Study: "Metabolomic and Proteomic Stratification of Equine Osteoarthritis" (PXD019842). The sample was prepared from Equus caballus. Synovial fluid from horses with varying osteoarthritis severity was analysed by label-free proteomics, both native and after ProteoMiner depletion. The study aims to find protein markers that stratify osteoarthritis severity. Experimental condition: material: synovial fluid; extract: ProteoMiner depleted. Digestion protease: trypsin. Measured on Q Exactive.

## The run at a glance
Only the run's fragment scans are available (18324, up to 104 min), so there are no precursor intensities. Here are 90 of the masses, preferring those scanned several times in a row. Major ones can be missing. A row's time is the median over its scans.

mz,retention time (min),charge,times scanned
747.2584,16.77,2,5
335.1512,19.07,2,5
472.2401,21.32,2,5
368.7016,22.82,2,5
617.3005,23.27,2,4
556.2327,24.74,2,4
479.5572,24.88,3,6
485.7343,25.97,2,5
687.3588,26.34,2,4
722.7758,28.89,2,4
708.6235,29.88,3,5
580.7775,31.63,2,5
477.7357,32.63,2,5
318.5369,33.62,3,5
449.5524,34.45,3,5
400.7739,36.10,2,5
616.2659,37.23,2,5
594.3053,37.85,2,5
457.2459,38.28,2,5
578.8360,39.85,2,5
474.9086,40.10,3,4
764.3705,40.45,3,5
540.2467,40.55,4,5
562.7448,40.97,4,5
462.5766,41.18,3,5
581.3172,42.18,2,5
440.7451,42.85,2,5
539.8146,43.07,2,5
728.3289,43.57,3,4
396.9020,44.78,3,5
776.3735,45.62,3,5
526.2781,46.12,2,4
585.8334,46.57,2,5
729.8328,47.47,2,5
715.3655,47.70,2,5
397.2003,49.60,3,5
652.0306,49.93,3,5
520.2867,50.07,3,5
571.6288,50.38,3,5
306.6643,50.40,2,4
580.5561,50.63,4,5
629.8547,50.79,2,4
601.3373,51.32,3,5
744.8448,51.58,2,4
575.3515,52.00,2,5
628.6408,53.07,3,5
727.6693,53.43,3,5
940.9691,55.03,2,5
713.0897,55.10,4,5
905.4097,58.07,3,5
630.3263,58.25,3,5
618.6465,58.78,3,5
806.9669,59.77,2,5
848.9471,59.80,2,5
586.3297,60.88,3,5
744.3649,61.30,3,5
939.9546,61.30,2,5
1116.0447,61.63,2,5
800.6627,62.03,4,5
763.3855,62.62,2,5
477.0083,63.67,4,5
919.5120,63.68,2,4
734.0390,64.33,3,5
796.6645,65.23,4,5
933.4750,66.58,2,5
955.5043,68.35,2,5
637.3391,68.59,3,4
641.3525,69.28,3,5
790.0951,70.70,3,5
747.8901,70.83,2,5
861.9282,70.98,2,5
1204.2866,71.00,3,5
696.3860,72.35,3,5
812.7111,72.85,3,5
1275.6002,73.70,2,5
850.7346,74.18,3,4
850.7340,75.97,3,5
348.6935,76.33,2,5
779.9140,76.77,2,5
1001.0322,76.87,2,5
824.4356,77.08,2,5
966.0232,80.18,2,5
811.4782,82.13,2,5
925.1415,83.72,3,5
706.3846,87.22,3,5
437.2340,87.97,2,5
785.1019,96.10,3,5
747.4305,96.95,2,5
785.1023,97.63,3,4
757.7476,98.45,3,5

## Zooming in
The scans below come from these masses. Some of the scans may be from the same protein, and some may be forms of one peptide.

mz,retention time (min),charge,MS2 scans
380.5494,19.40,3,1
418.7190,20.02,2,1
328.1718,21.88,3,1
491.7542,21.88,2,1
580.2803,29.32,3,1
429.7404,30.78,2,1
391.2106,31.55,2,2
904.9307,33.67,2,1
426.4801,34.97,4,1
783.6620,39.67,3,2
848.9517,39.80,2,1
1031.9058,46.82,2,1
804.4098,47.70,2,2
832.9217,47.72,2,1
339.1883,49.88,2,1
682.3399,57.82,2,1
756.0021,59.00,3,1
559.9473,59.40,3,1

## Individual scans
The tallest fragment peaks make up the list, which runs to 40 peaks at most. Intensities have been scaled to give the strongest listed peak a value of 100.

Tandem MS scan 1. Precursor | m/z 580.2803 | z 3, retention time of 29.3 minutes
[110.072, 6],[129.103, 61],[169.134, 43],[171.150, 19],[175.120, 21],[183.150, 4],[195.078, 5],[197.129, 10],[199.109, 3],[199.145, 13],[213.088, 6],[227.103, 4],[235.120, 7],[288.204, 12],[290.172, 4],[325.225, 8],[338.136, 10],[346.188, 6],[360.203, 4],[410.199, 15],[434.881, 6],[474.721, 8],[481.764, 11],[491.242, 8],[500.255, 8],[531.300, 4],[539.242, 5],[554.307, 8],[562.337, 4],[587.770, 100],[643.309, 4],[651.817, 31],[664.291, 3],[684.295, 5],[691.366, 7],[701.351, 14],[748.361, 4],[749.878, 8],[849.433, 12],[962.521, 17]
Best match: (-17.03)-QEPVKPEEGRDMANR
Conf.: confident
From: Ras homolog family member A (RHOA, A0A3Q2HPM2)
Annotation: 175.120 = y1, 360.203 = y3, 491.242 = y4, 410.199 = y7++, 474.721 = y8++, 539.242 = y9++, 587.770 = y10++, 651.817 = y11++, 701.351 = y12++, 749.878 = y13++, 500.255 = y13+++, 338.136 = b3, 643.309 = y11-NH3++, 213.088 = a2, 169.134 = internal-PV-CO, 197.129 = internal-PV, 199.109 = internal-EP-CO, 227.103 = internal-EP, 325.225 = internal-PVK, 684.295 = internal-PEEGRD
Probable second peptide in the scan: VVLGTHHELR, charge 2, m/z 580.83; its peaks: 199.145 = b2, 288.204 = y2, 554.307 = y4, 691.366 = y5, 849.433 = y7, 962.521 = y8

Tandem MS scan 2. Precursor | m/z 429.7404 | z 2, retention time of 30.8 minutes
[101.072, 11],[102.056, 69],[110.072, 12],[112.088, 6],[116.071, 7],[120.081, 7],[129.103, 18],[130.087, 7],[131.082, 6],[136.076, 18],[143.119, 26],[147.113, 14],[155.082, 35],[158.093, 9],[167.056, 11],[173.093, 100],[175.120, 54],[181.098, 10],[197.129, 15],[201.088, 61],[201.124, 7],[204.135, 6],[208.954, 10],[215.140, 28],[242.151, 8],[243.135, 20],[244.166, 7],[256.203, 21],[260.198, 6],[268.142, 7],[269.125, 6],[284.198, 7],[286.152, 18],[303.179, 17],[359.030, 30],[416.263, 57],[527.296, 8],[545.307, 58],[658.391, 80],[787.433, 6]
Best match: AELEIQR
Conf.: confident
From: Adenine phosphoribosyltransferase (APRT, F6RHD5)
Annotation: 175.120 = y1, 303.179 = y2, 416.263 = y3, 545.307 = y4, 658.391 = y5, 787.433 = y6, 201.088 = b2, 158.093 = y1-NH3, 286.152 = y2-NH3, 527.296 = y4-H2O, 173.093 = a2, 215.140 = internal-EL-CO, 242.151 = internal-IQ, 243.135 = internal-EL, 101.072 = Imm-Q, 102.056 = Imm-E, 112.088 = Imm-R-NH3

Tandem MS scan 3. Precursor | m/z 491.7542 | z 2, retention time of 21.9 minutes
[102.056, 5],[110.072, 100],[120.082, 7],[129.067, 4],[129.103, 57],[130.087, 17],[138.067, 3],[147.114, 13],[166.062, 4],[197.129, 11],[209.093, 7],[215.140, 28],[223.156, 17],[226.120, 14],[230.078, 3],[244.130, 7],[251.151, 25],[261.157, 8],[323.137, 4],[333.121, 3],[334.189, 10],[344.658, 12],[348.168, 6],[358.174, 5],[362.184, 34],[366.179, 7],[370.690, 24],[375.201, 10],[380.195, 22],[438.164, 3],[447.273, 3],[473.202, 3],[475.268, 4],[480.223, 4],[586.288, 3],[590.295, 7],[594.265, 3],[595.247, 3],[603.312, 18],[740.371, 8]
Best match: ELHLDNNK
Conf.: confident
From: Decorin (DCN, O46542) (or a close relative)
Annotation: 147.114 = y1, 261.157 = y2, 375.201 = y3, 603.312 = y5, 740.371 = y6, 370.690 = y6++, 380.195 = b3, 129.103 = y1-H2O, 130.087 = y1-NH3, 244.130 = y2-NH3, 358.174 = y3-NH3, 473.202 = y4-NH3, 586.288 = y5-NH3, 362.184 = b3-H2O, 475.268 = b4-H2O, 590.295 = b5-H2O, 102.056 = a1, 215.140 = a2, 223.156 = internal-LH-CO, 230.078 = internal-DN, 251.151 = internal-LH, 366.179 = internal-HLD, 480.223 = internal-HLDN, 110.072 = Imm-H

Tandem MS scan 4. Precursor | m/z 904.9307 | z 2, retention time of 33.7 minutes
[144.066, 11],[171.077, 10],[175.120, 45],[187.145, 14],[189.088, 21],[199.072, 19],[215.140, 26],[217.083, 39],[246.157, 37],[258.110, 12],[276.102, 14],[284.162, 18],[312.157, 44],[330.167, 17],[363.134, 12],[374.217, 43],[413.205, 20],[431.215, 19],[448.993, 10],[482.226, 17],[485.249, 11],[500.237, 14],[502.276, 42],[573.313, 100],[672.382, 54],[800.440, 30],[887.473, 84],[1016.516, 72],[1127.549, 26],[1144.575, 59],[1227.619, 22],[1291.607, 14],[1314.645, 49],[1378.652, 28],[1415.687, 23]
Best match: DTLTSM(+15.99)QESQVAQQAR
Conf.: confident
From: Apolipoprotein C-III (APOC3, P0DN28)
Annotation: 175.120 = y1, 246.157 = y2, 374.217 = y3, 502.276 = y4, 573.313 = y5, 672.382 = y6, 800.440 = y7, 887.473 = y8, 1016.516 = y9, 1144.575 = y10, 1291.607 = y11, 1378.652 = y12, 217.083 = b2, 330.167 = b3, 431.215 = b4, 485.249 = y4-NH3, 1127.549 = y10-NH3, 1227.619 = y11-CH4SO, 1314.645 = y12-CH4SO, 1415.687 = y13-CH4SO, 199.072 = b2-H2O, 312.157 = b3-H2O, 413.205 = b4-H2O, 500.237 = b5-H2O, 189.088 = a2, 187.145 = internal-TL-CO, 215.140 = internal-TL, 258.110 = internal-QE, 276.102 = internal-M(+15.99)Q, 363.134 = internal-SM(+15.99)Q

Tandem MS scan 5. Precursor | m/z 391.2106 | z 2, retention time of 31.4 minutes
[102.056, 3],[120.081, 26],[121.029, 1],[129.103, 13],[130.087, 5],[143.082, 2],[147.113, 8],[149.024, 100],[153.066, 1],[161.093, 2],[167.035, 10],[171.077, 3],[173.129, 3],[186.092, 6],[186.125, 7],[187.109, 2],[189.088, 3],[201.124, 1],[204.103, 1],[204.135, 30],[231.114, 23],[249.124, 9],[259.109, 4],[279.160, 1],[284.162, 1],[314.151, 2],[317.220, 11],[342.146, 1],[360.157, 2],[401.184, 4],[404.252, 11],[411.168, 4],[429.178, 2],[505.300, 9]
Best match: EFTSLGK
Conf.: fairly confident
From: Vitamin D-binding protein (GC, F6T0P6)
Annotation: 147.113 = y1, 204.135 = y2, 317.220 = y3, 404.252 = y4, 505.300 = y5, 129.103 = y1-H2O, 130.087 = y1-NH3, 186.125 = y2-H2O, 187.109 = y2-NH3, 259.109 = b2-H2O, 360.157 = b3-H2O, 102.056 = a1, 249.124 = a2, 120.081 = Imm-F

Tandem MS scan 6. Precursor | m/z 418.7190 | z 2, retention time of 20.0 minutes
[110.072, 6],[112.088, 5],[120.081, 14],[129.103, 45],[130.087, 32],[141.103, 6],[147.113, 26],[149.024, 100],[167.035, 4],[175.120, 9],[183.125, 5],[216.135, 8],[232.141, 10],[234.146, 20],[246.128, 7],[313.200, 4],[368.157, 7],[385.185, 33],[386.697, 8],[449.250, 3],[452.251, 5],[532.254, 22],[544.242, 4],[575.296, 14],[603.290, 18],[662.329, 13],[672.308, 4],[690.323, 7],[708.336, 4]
Best match: (+26.02)-RSDFASK
Conf.: fairly confident
From: Vitamin D-binding protein (GC, F6T0P6)
Annotation: 147.113 = y1, 234.146 = y2, 452.251 = y4, 183.125 = b1, 385.185 = b3, 532.254 = b4, 603.290 = b5, 690.323 = b6, 129.103 = y1-H2O, 130.087 = y1-NH3, 216.135 = y2-H2O, 368.157 = b3-NH3, 672.308 = b6-H2O, 575.296 = a5, 662.329 = a6, 112.088 = Imm-R-NH3, 120.081 = Imm-F

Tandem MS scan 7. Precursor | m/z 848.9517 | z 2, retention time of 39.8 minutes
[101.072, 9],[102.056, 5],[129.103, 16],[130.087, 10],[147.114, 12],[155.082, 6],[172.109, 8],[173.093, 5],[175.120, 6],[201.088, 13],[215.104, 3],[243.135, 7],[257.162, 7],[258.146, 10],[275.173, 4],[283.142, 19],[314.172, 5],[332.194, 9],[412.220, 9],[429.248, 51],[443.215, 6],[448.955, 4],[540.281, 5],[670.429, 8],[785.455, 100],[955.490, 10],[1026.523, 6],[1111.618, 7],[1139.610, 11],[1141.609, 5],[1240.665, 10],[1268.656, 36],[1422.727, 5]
Best match: AELEIQRDALEPGQK
Conf.: confident
From: Adenine phosphoribosyltransferase (APRT, F6RHD5)
Annotation: 147.114 = y1, 275.173 = y2, 332.194 = y3, 429.248 = y4, 1141.609 = y10, 201.088 = b2, 314.172 = b3, 443.215 = b4, 955.490 = b8, 1026.523 = b9, 1139.610 = b10, 1268.656 = b11, 1422.727 = b13, 129.103 = y1-H2O, 130.087 = y1-NH3, 257.162 = y2-H2O, 258.146 = y2-NH3, 412.220 = y4-NH3, 540.281 = y5-H2O, 173.093 = a2, 1111.618 = a10, 1240.665 = a11, 155.082 = internal-PG, 243.135 = internal-EL, 283.142 = internal-PGQ, 101.072 = Imm-Q, 102.056 = Imm-E

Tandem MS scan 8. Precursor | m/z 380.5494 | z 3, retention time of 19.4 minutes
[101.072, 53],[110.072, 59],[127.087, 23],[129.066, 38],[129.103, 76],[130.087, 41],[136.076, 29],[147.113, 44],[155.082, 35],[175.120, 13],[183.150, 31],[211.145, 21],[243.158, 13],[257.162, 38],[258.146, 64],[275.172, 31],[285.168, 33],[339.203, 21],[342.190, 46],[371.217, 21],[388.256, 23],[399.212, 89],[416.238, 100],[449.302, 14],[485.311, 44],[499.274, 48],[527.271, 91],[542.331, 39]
Best match: RQGGQAGPLQK
Conf.: confident
From: Ras GTPase-activating-like protein IQGAP1 (IQGAP1, A0A3Q2HXB2)
Annotation: 147.113 = y1, 275.172 = y2, 388.256 = y3, 485.311 = y4, 243.158 = y4++, 542.331 = y5, 371.217 = y7++, 285.168 = b2, 342.190 = b3, 399.212 = b4, 527.271 = b5, 129.103 = y1-H2O, 130.087 = y1-NH3, 257.162 = y2-H2O, 258.146 = y2-NH3, 499.274 = a5, 127.087 = internal-GP-CO, 129.066 = internal-AG, 155.082 = internal-GP, 183.150 = internal-PL-CO, 211.145 = internal-PL, 339.203 = internal-PLQ, 101.072 = Imm-Q

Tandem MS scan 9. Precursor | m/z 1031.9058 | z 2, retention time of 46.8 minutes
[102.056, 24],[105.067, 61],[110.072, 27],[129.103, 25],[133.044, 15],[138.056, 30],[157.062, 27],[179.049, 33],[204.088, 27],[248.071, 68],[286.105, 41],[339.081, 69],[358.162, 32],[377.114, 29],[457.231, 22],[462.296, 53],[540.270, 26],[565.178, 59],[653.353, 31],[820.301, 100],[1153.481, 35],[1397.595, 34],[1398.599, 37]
Best match: SC(+57.02)ESDSPFPVHPGTPEC(+57.02)C(+57.02)
Conf.: fairly confident
From: Vitamin D-binding protein (GC, F6T0P6)
Annotation: 179.049 = y1, 339.081 = y2, 565.178 = y4, 820.301 = y7, 1153.481 = y10, 248.071 = b2, 377.114 = b3, 1397.595 = b13, 102.056 = Imm-E, 110.072 = Imm-H, 133.044 = Imm-C(cam), 1398.599 = b13 13C

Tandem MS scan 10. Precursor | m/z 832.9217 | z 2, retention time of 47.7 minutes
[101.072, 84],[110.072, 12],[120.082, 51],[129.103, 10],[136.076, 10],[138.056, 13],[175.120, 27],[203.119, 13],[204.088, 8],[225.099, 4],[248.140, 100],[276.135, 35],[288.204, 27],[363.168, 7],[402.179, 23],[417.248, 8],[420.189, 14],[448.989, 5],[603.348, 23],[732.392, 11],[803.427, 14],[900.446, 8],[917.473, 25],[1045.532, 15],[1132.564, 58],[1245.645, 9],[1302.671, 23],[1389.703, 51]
Best match: (+57.02)-AFSGLSQNAESVELR
Conf.: leaning
From: Thrombospondin-4 (THBS4, F7E0P3), if the peptide is right
Annotation: 175.120 = y1, 288.204 = y2, 417.248 = y3, 603.348 = y5, 732.392 = y6, 803.427 = y7, 917.473 = y8, 1045.532 = y9, 1132.564 = y10, 1245.645 = y11, 1302.671 = y12, 1389.703 = y13, 276.135 = b2, 363.168 = b3, 420.189 = b4, 900.446 = y8-NH3, 402.179 = b4-H2O, 101.072 = a1, 248.140 = a2, 120.082 = Imm-F

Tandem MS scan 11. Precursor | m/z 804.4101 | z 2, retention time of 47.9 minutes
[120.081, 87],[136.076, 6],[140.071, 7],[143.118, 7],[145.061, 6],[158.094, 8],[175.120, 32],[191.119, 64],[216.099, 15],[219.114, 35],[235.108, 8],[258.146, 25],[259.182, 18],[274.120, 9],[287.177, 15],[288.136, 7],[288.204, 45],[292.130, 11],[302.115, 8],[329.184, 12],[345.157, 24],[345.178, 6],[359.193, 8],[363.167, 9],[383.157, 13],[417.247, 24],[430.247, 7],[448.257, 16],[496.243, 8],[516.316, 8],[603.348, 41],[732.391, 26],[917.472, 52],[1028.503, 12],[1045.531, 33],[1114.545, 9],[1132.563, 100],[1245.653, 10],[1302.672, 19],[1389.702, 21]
Best match: AFSGLSQNAESVELR
Conf.: confident
From: Thrombospondin-4 (THBS4, F7E0P3)
Annotation: 175.120 = y1, 288.204 = y2, 417.247 = y3, 516.316 = y4, 603.348 = y5, 732.391 = y6, 917.472 = y8, 1045.531 = y9, 1132.563 = y10, 1245.653 = y11, 1302.672 = y12, 1389.702 = y13, 219.114 = b2, 363.167 = b4, 158.094 = y1-NH3, 1028.503 = y9-NH3, 1114.545 = y10-H2O, 288.136 = b3-H2O, 345.157 = b4-H2O, 191.119 = a2, 145.061 = internal-SG, 216.099 = internal-SQ, 235.108 = internal-FS, 258.146 = internal-SGL, 274.120 = internal-FSG-H2O, 292.130 = internal-FSG, 329.184 = internal-LSQ, 345.178 = internal-SGLS, 120.081 = Imm-F

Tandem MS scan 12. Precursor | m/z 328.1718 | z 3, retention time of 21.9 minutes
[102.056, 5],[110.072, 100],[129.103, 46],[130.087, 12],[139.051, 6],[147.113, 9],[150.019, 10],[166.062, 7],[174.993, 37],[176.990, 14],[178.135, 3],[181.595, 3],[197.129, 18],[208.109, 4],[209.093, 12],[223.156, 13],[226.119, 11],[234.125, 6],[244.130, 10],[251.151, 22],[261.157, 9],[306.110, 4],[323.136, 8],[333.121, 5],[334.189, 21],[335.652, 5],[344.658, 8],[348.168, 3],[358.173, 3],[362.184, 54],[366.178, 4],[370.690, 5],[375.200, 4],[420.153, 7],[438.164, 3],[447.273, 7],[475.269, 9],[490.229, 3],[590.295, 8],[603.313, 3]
Same neutral mass as scan 3, at another charge and at about the same time. The peaks in common include that scan's y1, y2, y3, y5 and y6++.
Best match: ELHLDNNK
Conf.: confident
From: Decorin (DCN, O46542) (or a close relative)
Annotation: 147.113 = y1, 261.157 = y2, 375.200 = y3, 490.229 = y4, 603.313 = y5, 370.690 = y6++, 129.103 = y1-H2O, 130.087 = y1-NH3, 244.130 = y2-NH3, 358.173 = y3-NH3, 362.184 = b3-H2O, 181.595 = b3-H2O++, 475.269 = b4-H2O, 590.295 = b5-H2O, 102.056 = a1, 223.156 = internal-LH-CO, 251.151 = internal-LH, 366.178 = internal-HLD, 110.072 = Imm-H

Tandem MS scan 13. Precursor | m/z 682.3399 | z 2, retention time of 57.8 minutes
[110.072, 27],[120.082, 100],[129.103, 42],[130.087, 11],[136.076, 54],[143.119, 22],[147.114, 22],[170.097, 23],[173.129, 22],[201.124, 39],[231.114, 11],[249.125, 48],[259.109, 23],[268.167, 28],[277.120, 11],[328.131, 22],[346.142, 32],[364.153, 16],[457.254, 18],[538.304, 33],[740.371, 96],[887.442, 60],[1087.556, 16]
Best match: EFSLFGPEQGPR
Conf.: fairly confident
From: Uncharacterized protein (A0A3Q2GVX6)
Annotation: 457.254 = y4, 740.371 = y7, 887.442 = y8, 1087.556 = y10, 277.120 = b2, 364.153 = b3, 259.109 = b2-H2O, 346.142 = b3-H2O, 249.125 = a2, 173.129 = internal-SL-CO, 201.124 = internal-SL, 120.082 = Imm-F

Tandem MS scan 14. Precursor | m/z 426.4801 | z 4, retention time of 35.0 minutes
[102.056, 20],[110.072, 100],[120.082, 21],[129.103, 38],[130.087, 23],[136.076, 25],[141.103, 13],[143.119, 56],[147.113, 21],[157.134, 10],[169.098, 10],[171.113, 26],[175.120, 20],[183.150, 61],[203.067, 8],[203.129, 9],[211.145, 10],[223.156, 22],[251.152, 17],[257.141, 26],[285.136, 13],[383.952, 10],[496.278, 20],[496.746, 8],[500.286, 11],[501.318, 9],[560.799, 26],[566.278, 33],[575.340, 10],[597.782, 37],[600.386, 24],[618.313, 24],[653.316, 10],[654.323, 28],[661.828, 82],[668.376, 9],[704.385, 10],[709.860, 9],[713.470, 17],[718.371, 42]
Best match: VAPLSDEFREGARQK
Conf.: confident
From: Apolipoprotein A-I (APOA1, A0A3Q2KK07)
Annotation: 147.113 = y1, 496.278 = y8++, 560.799 = y9++, 618.313 = y10++, 661.828 = y11++, 718.371 = y12++, 383.952 = y13++++, 171.113 = b2, 129.103 = y1-H2O, 130.087 = y1-NH3, 653.316 = y11-NH3++, 709.860 = y12-NH3++, 143.119 = a2, 102.056 = Imm-E, 120.082 = Imm-F

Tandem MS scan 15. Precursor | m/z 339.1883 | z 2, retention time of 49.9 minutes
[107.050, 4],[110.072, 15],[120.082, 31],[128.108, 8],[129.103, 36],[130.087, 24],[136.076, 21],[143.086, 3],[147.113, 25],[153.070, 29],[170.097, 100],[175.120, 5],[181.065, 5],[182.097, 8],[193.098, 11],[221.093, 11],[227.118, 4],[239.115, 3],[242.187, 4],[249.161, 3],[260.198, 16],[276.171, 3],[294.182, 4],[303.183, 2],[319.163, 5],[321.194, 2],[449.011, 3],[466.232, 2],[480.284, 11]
Best match: unknown

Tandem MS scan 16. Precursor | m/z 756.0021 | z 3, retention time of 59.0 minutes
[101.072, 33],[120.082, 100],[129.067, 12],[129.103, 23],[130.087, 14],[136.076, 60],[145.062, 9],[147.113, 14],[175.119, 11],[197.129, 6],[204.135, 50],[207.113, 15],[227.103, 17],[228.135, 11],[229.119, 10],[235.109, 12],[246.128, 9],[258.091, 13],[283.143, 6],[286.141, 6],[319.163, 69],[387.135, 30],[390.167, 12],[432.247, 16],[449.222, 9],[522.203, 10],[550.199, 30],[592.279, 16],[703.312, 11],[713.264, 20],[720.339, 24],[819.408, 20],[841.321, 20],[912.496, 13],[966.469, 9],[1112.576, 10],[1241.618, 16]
Best match: C(+57.02)PEYYQLDGSSFVQC(+57.02)IN(+0.98)GK
Conf.: confident
From: Complement factor H (CFH, F7E3H8)
Annotation: 147.113 = y1, 204.135 = y2, 319.163 = y3, 432.247 = y4, 592.279 = y5, 720.339 = y6, 819.408 = y7, 966.469 = y8, 258.091 = b2, 387.135 = b3, 550.199 = b4, 713.264 = b5, 841.321 = b6, 129.103 = y1-H2O, 130.087 = y1-NH3, 703.312 = y6-NH3, 522.203 = a4, 145.062 = internal-GS, 207.113 = internal-SF-CO, 227.103 = internal-PE, 228.135 = internal-VQ, 229.119 = internal-LD, 235.109 = internal-SF, 286.141 = internal-LDG, 390.167 = internal-PEY, 101.072 = Imm-Q, 120.082 = Imm-F, 136.076 = Imm-Y

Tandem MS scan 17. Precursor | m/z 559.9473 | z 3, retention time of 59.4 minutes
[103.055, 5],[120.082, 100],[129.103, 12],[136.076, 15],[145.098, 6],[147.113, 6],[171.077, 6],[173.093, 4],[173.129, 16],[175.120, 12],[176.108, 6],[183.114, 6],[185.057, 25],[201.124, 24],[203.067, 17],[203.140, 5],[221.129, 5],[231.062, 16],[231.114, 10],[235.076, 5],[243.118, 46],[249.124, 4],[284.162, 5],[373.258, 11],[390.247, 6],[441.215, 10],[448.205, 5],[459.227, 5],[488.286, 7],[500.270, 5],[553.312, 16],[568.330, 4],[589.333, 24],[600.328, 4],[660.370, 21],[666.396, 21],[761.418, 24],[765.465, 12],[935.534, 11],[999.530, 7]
Best match: DDFTSLSM(+15.99)VLYSRK
Conf.: confident
From: Vitamin D-binding protein (GC, F6T0P6)
Annotation: 147.113 = y1, 390.247 = y3, 553.312 = y4, 666.396 = y5, 765.465 = y6, 999.530 = y8, 500.270 = y8++, 600.328 = y10++, 231.062 = b2, 129.103 = y1-H2O, 935.534 = y8-CH4SO, 568.330 = y10-CH4SO++, 203.067 = a2, 173.129 = internal-SL-CO, 183.114 = internal-SL-H2O, 201.124 = internal-SL, 221.129 = internal-FT-CO, 231.114 = internal-FT-H2O, 235.076 = internal-SM(+15.99), 249.124 = internal-FT, 120.082 = Imm-F, 136.076 = Imm-Y

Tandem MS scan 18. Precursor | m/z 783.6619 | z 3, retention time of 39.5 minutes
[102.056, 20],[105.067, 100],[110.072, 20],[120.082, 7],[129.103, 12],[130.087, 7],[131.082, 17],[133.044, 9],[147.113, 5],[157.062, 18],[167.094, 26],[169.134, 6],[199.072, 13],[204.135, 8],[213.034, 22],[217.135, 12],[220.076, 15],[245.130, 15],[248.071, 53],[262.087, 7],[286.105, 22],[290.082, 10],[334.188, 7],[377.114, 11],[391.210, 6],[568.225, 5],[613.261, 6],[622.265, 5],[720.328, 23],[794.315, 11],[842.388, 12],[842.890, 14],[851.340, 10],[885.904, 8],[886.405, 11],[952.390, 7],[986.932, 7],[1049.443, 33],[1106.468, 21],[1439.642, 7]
Compared with scan 9, this peptide measures about 286.17 Da heavier. Shared peaks include scan 9's b2 and b3. Shifted by that mass: scan 9's y10 to 1439.642 (y12 here).
Best match: SC(+57.02)ESDSPFPVH(+57.02)PGTPEC(+57.02)C(+57.02)TK
Conf.: tentative
Other possibilities: SC(+57.02)ESDSPFPVHPGTPE(+57.02)C(+57.02)C(+57.02)TK [doubtful]
Same sequence; the site is what is uncertain.
From: Vitamin D-binding protein (GC, F6T0P6), if the peptide is right
Annotation for the first candidate: 147.113 = y1, 568.225 = y4, 794.315 = y6, 952.390 = y8, 1049.443 = y9, 622.265 = y10++, 1439.642 = y12, 720.328 = y12++, 842.388 = y14++, 885.904 = y15++, 986.932 = y17++, 248.071 = b2, 377.114 = b3, 129.103 = y1-H2O, 130.087 = y1-NH3, 613.261 = y10-H2O++, 220.076 = a2, 217.135 = internal-PF-CO, 245.130 = internal-PF, 262.087 = internal-C(+57.02)T, 290.082 = internal-C(+57.02)E, 391.210 = internal-PVH(+57.02), 102.056 = Imm-E, 110.072 = Imm-H, 120.082 = Imm-F, 133.044 = Imm-C(cam), 842.890 = y14++ 13C, 886.405 = y15++ 13C

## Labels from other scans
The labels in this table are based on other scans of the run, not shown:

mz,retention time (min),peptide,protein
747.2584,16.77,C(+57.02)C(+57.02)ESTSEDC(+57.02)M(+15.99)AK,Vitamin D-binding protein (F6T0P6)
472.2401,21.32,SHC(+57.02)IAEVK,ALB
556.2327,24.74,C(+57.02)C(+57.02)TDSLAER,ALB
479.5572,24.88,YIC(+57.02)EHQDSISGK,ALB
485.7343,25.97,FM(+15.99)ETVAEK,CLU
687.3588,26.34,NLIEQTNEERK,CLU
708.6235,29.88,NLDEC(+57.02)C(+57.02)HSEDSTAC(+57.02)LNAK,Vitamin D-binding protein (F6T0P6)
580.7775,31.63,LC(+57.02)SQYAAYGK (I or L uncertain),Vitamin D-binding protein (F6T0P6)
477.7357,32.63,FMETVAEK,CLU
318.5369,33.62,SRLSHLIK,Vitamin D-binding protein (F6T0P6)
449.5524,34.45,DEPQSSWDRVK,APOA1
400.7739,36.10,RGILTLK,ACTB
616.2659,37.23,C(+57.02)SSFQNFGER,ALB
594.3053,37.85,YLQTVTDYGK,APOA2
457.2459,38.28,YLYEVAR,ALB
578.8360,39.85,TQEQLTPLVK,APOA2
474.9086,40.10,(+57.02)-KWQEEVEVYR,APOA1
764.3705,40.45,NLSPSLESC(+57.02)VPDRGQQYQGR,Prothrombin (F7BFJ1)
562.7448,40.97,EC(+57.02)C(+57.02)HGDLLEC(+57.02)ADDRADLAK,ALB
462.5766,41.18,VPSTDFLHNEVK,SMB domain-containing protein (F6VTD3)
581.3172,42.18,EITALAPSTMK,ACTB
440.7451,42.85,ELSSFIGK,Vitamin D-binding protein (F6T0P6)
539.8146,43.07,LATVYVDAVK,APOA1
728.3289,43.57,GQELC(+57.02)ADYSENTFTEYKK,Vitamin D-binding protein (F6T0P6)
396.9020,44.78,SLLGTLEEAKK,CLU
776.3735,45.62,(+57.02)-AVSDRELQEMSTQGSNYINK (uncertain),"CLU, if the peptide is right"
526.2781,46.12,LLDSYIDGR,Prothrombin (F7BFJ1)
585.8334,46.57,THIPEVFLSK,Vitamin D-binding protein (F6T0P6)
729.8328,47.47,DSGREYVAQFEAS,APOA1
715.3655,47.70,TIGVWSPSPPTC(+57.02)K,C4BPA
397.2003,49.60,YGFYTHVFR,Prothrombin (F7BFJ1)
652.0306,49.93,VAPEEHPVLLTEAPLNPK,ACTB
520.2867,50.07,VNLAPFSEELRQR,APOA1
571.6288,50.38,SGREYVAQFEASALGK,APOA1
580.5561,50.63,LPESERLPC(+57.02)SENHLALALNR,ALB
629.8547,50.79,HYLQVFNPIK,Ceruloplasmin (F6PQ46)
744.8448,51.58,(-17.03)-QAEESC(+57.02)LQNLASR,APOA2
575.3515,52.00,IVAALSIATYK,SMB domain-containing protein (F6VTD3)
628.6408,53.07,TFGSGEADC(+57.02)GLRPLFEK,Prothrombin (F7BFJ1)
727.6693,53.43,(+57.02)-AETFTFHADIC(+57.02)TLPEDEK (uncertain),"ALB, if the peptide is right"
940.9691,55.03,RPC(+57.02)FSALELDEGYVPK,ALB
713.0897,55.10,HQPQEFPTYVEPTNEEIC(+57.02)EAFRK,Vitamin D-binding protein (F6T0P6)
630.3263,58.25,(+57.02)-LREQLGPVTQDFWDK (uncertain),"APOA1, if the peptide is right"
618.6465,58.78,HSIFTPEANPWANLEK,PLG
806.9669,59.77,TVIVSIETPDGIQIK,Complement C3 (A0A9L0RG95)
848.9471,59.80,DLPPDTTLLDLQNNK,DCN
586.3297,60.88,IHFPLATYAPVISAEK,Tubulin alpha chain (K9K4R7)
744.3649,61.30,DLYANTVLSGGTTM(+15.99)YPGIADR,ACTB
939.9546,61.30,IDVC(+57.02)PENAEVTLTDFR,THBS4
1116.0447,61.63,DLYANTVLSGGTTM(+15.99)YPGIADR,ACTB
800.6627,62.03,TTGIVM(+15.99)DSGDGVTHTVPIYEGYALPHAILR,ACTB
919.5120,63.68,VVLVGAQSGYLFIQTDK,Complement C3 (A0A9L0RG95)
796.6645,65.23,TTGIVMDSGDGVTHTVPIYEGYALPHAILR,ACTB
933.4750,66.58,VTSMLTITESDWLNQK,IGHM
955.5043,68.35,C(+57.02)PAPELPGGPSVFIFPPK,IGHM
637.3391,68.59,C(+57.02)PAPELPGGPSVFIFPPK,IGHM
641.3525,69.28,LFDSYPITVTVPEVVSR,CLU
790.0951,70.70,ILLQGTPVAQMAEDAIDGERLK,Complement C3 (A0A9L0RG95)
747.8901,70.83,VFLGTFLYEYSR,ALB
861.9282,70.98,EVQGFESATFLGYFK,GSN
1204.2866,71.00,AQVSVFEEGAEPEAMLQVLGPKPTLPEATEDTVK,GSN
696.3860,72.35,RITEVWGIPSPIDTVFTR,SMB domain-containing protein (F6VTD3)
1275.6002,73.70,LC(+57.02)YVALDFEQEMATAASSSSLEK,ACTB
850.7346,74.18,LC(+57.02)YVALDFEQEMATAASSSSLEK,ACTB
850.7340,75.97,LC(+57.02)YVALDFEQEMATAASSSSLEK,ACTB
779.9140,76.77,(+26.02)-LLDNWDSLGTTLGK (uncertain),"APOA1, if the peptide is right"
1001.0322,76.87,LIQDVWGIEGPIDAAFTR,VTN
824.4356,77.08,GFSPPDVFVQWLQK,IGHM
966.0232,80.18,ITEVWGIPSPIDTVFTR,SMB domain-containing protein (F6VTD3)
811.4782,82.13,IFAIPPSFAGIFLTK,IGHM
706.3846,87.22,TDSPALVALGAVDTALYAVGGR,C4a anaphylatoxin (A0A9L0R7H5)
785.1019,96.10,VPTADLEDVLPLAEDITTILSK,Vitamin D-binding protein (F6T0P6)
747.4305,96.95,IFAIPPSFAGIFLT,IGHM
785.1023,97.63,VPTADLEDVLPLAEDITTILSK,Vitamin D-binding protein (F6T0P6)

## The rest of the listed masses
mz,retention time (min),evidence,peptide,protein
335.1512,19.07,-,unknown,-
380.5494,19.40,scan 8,RQGGQAGPLQK,IQGAP1
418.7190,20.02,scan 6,(+26.02)-RSDFASK,Vitamin D-binding protein (F6T0P6)
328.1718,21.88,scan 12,ELHLDNNK,DCN (or a close relative)
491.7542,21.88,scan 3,ELHLDNNK,DCN (or a close relative)
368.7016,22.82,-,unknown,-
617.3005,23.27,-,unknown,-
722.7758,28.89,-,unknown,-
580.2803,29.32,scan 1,(-17.03)-QEPVKPEEGRDMANR,RHOA
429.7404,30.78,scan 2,AELEIQR,APRT
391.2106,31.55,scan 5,EFTSLGK,Vitamin D-binding protein (F6T0P6)
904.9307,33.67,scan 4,DTLTSM(+15.99)QESQVAQQAR,APOC3
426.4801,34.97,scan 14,VAPLSDEFREGARQK,APOA1
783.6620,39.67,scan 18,SC(+57.02)ESDSPFPVH(+57.02)PGTPEC(+57.02)C(+57.02)TK (uncertain),"Vitamin D-binding protein (F6T0P6), if the peptide is right"
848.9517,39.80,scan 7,AELEIQRDALEPGQK,APRT
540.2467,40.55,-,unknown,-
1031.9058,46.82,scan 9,SC(+57.02)ESDSPFPVHPGTPEC(+57.02)C(+57.02),Vitamin D-binding protein (F6T0P6)
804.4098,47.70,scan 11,AFSGLSQNAESVELR,THBS4
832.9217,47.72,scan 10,(+57.02)-AFSGLSQNAESVELR (uncertain),"THBS4, if the peptide is right"
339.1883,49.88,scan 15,unknown,-
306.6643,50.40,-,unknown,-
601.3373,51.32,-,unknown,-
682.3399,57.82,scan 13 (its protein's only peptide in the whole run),EFSLFGPEQGPR,Uncharacterized protein (A0A3Q2GVX6) (rests on one peptide)
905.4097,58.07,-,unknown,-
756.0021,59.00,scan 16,C(+57.02)PEYYQLDGSSFVQC(+57.02)IN(+0.98)GK,CFH
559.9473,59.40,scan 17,DDFTSLSM(+15.99)VLYSRK,Vitamin D-binding protein (F6T0P6)
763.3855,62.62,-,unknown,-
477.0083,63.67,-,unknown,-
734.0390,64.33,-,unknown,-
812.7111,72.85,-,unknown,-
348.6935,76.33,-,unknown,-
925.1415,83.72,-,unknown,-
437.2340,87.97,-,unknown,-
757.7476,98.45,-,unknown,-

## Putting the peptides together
- Scans 2 and 7: 2 peptides of Adenine phosphoribosyltransferase (APRT, F6RHD5). These scans cover residues 112-126 of its 184 residues.
- Scans 5, 6, 9 and 17: 4 peptides of Vitamin D-binding protein (GC, F6T0P6). These scans cover residues 45-65, 109-126 and 459-465 of its 488 residues. Scan 18 may belong here too.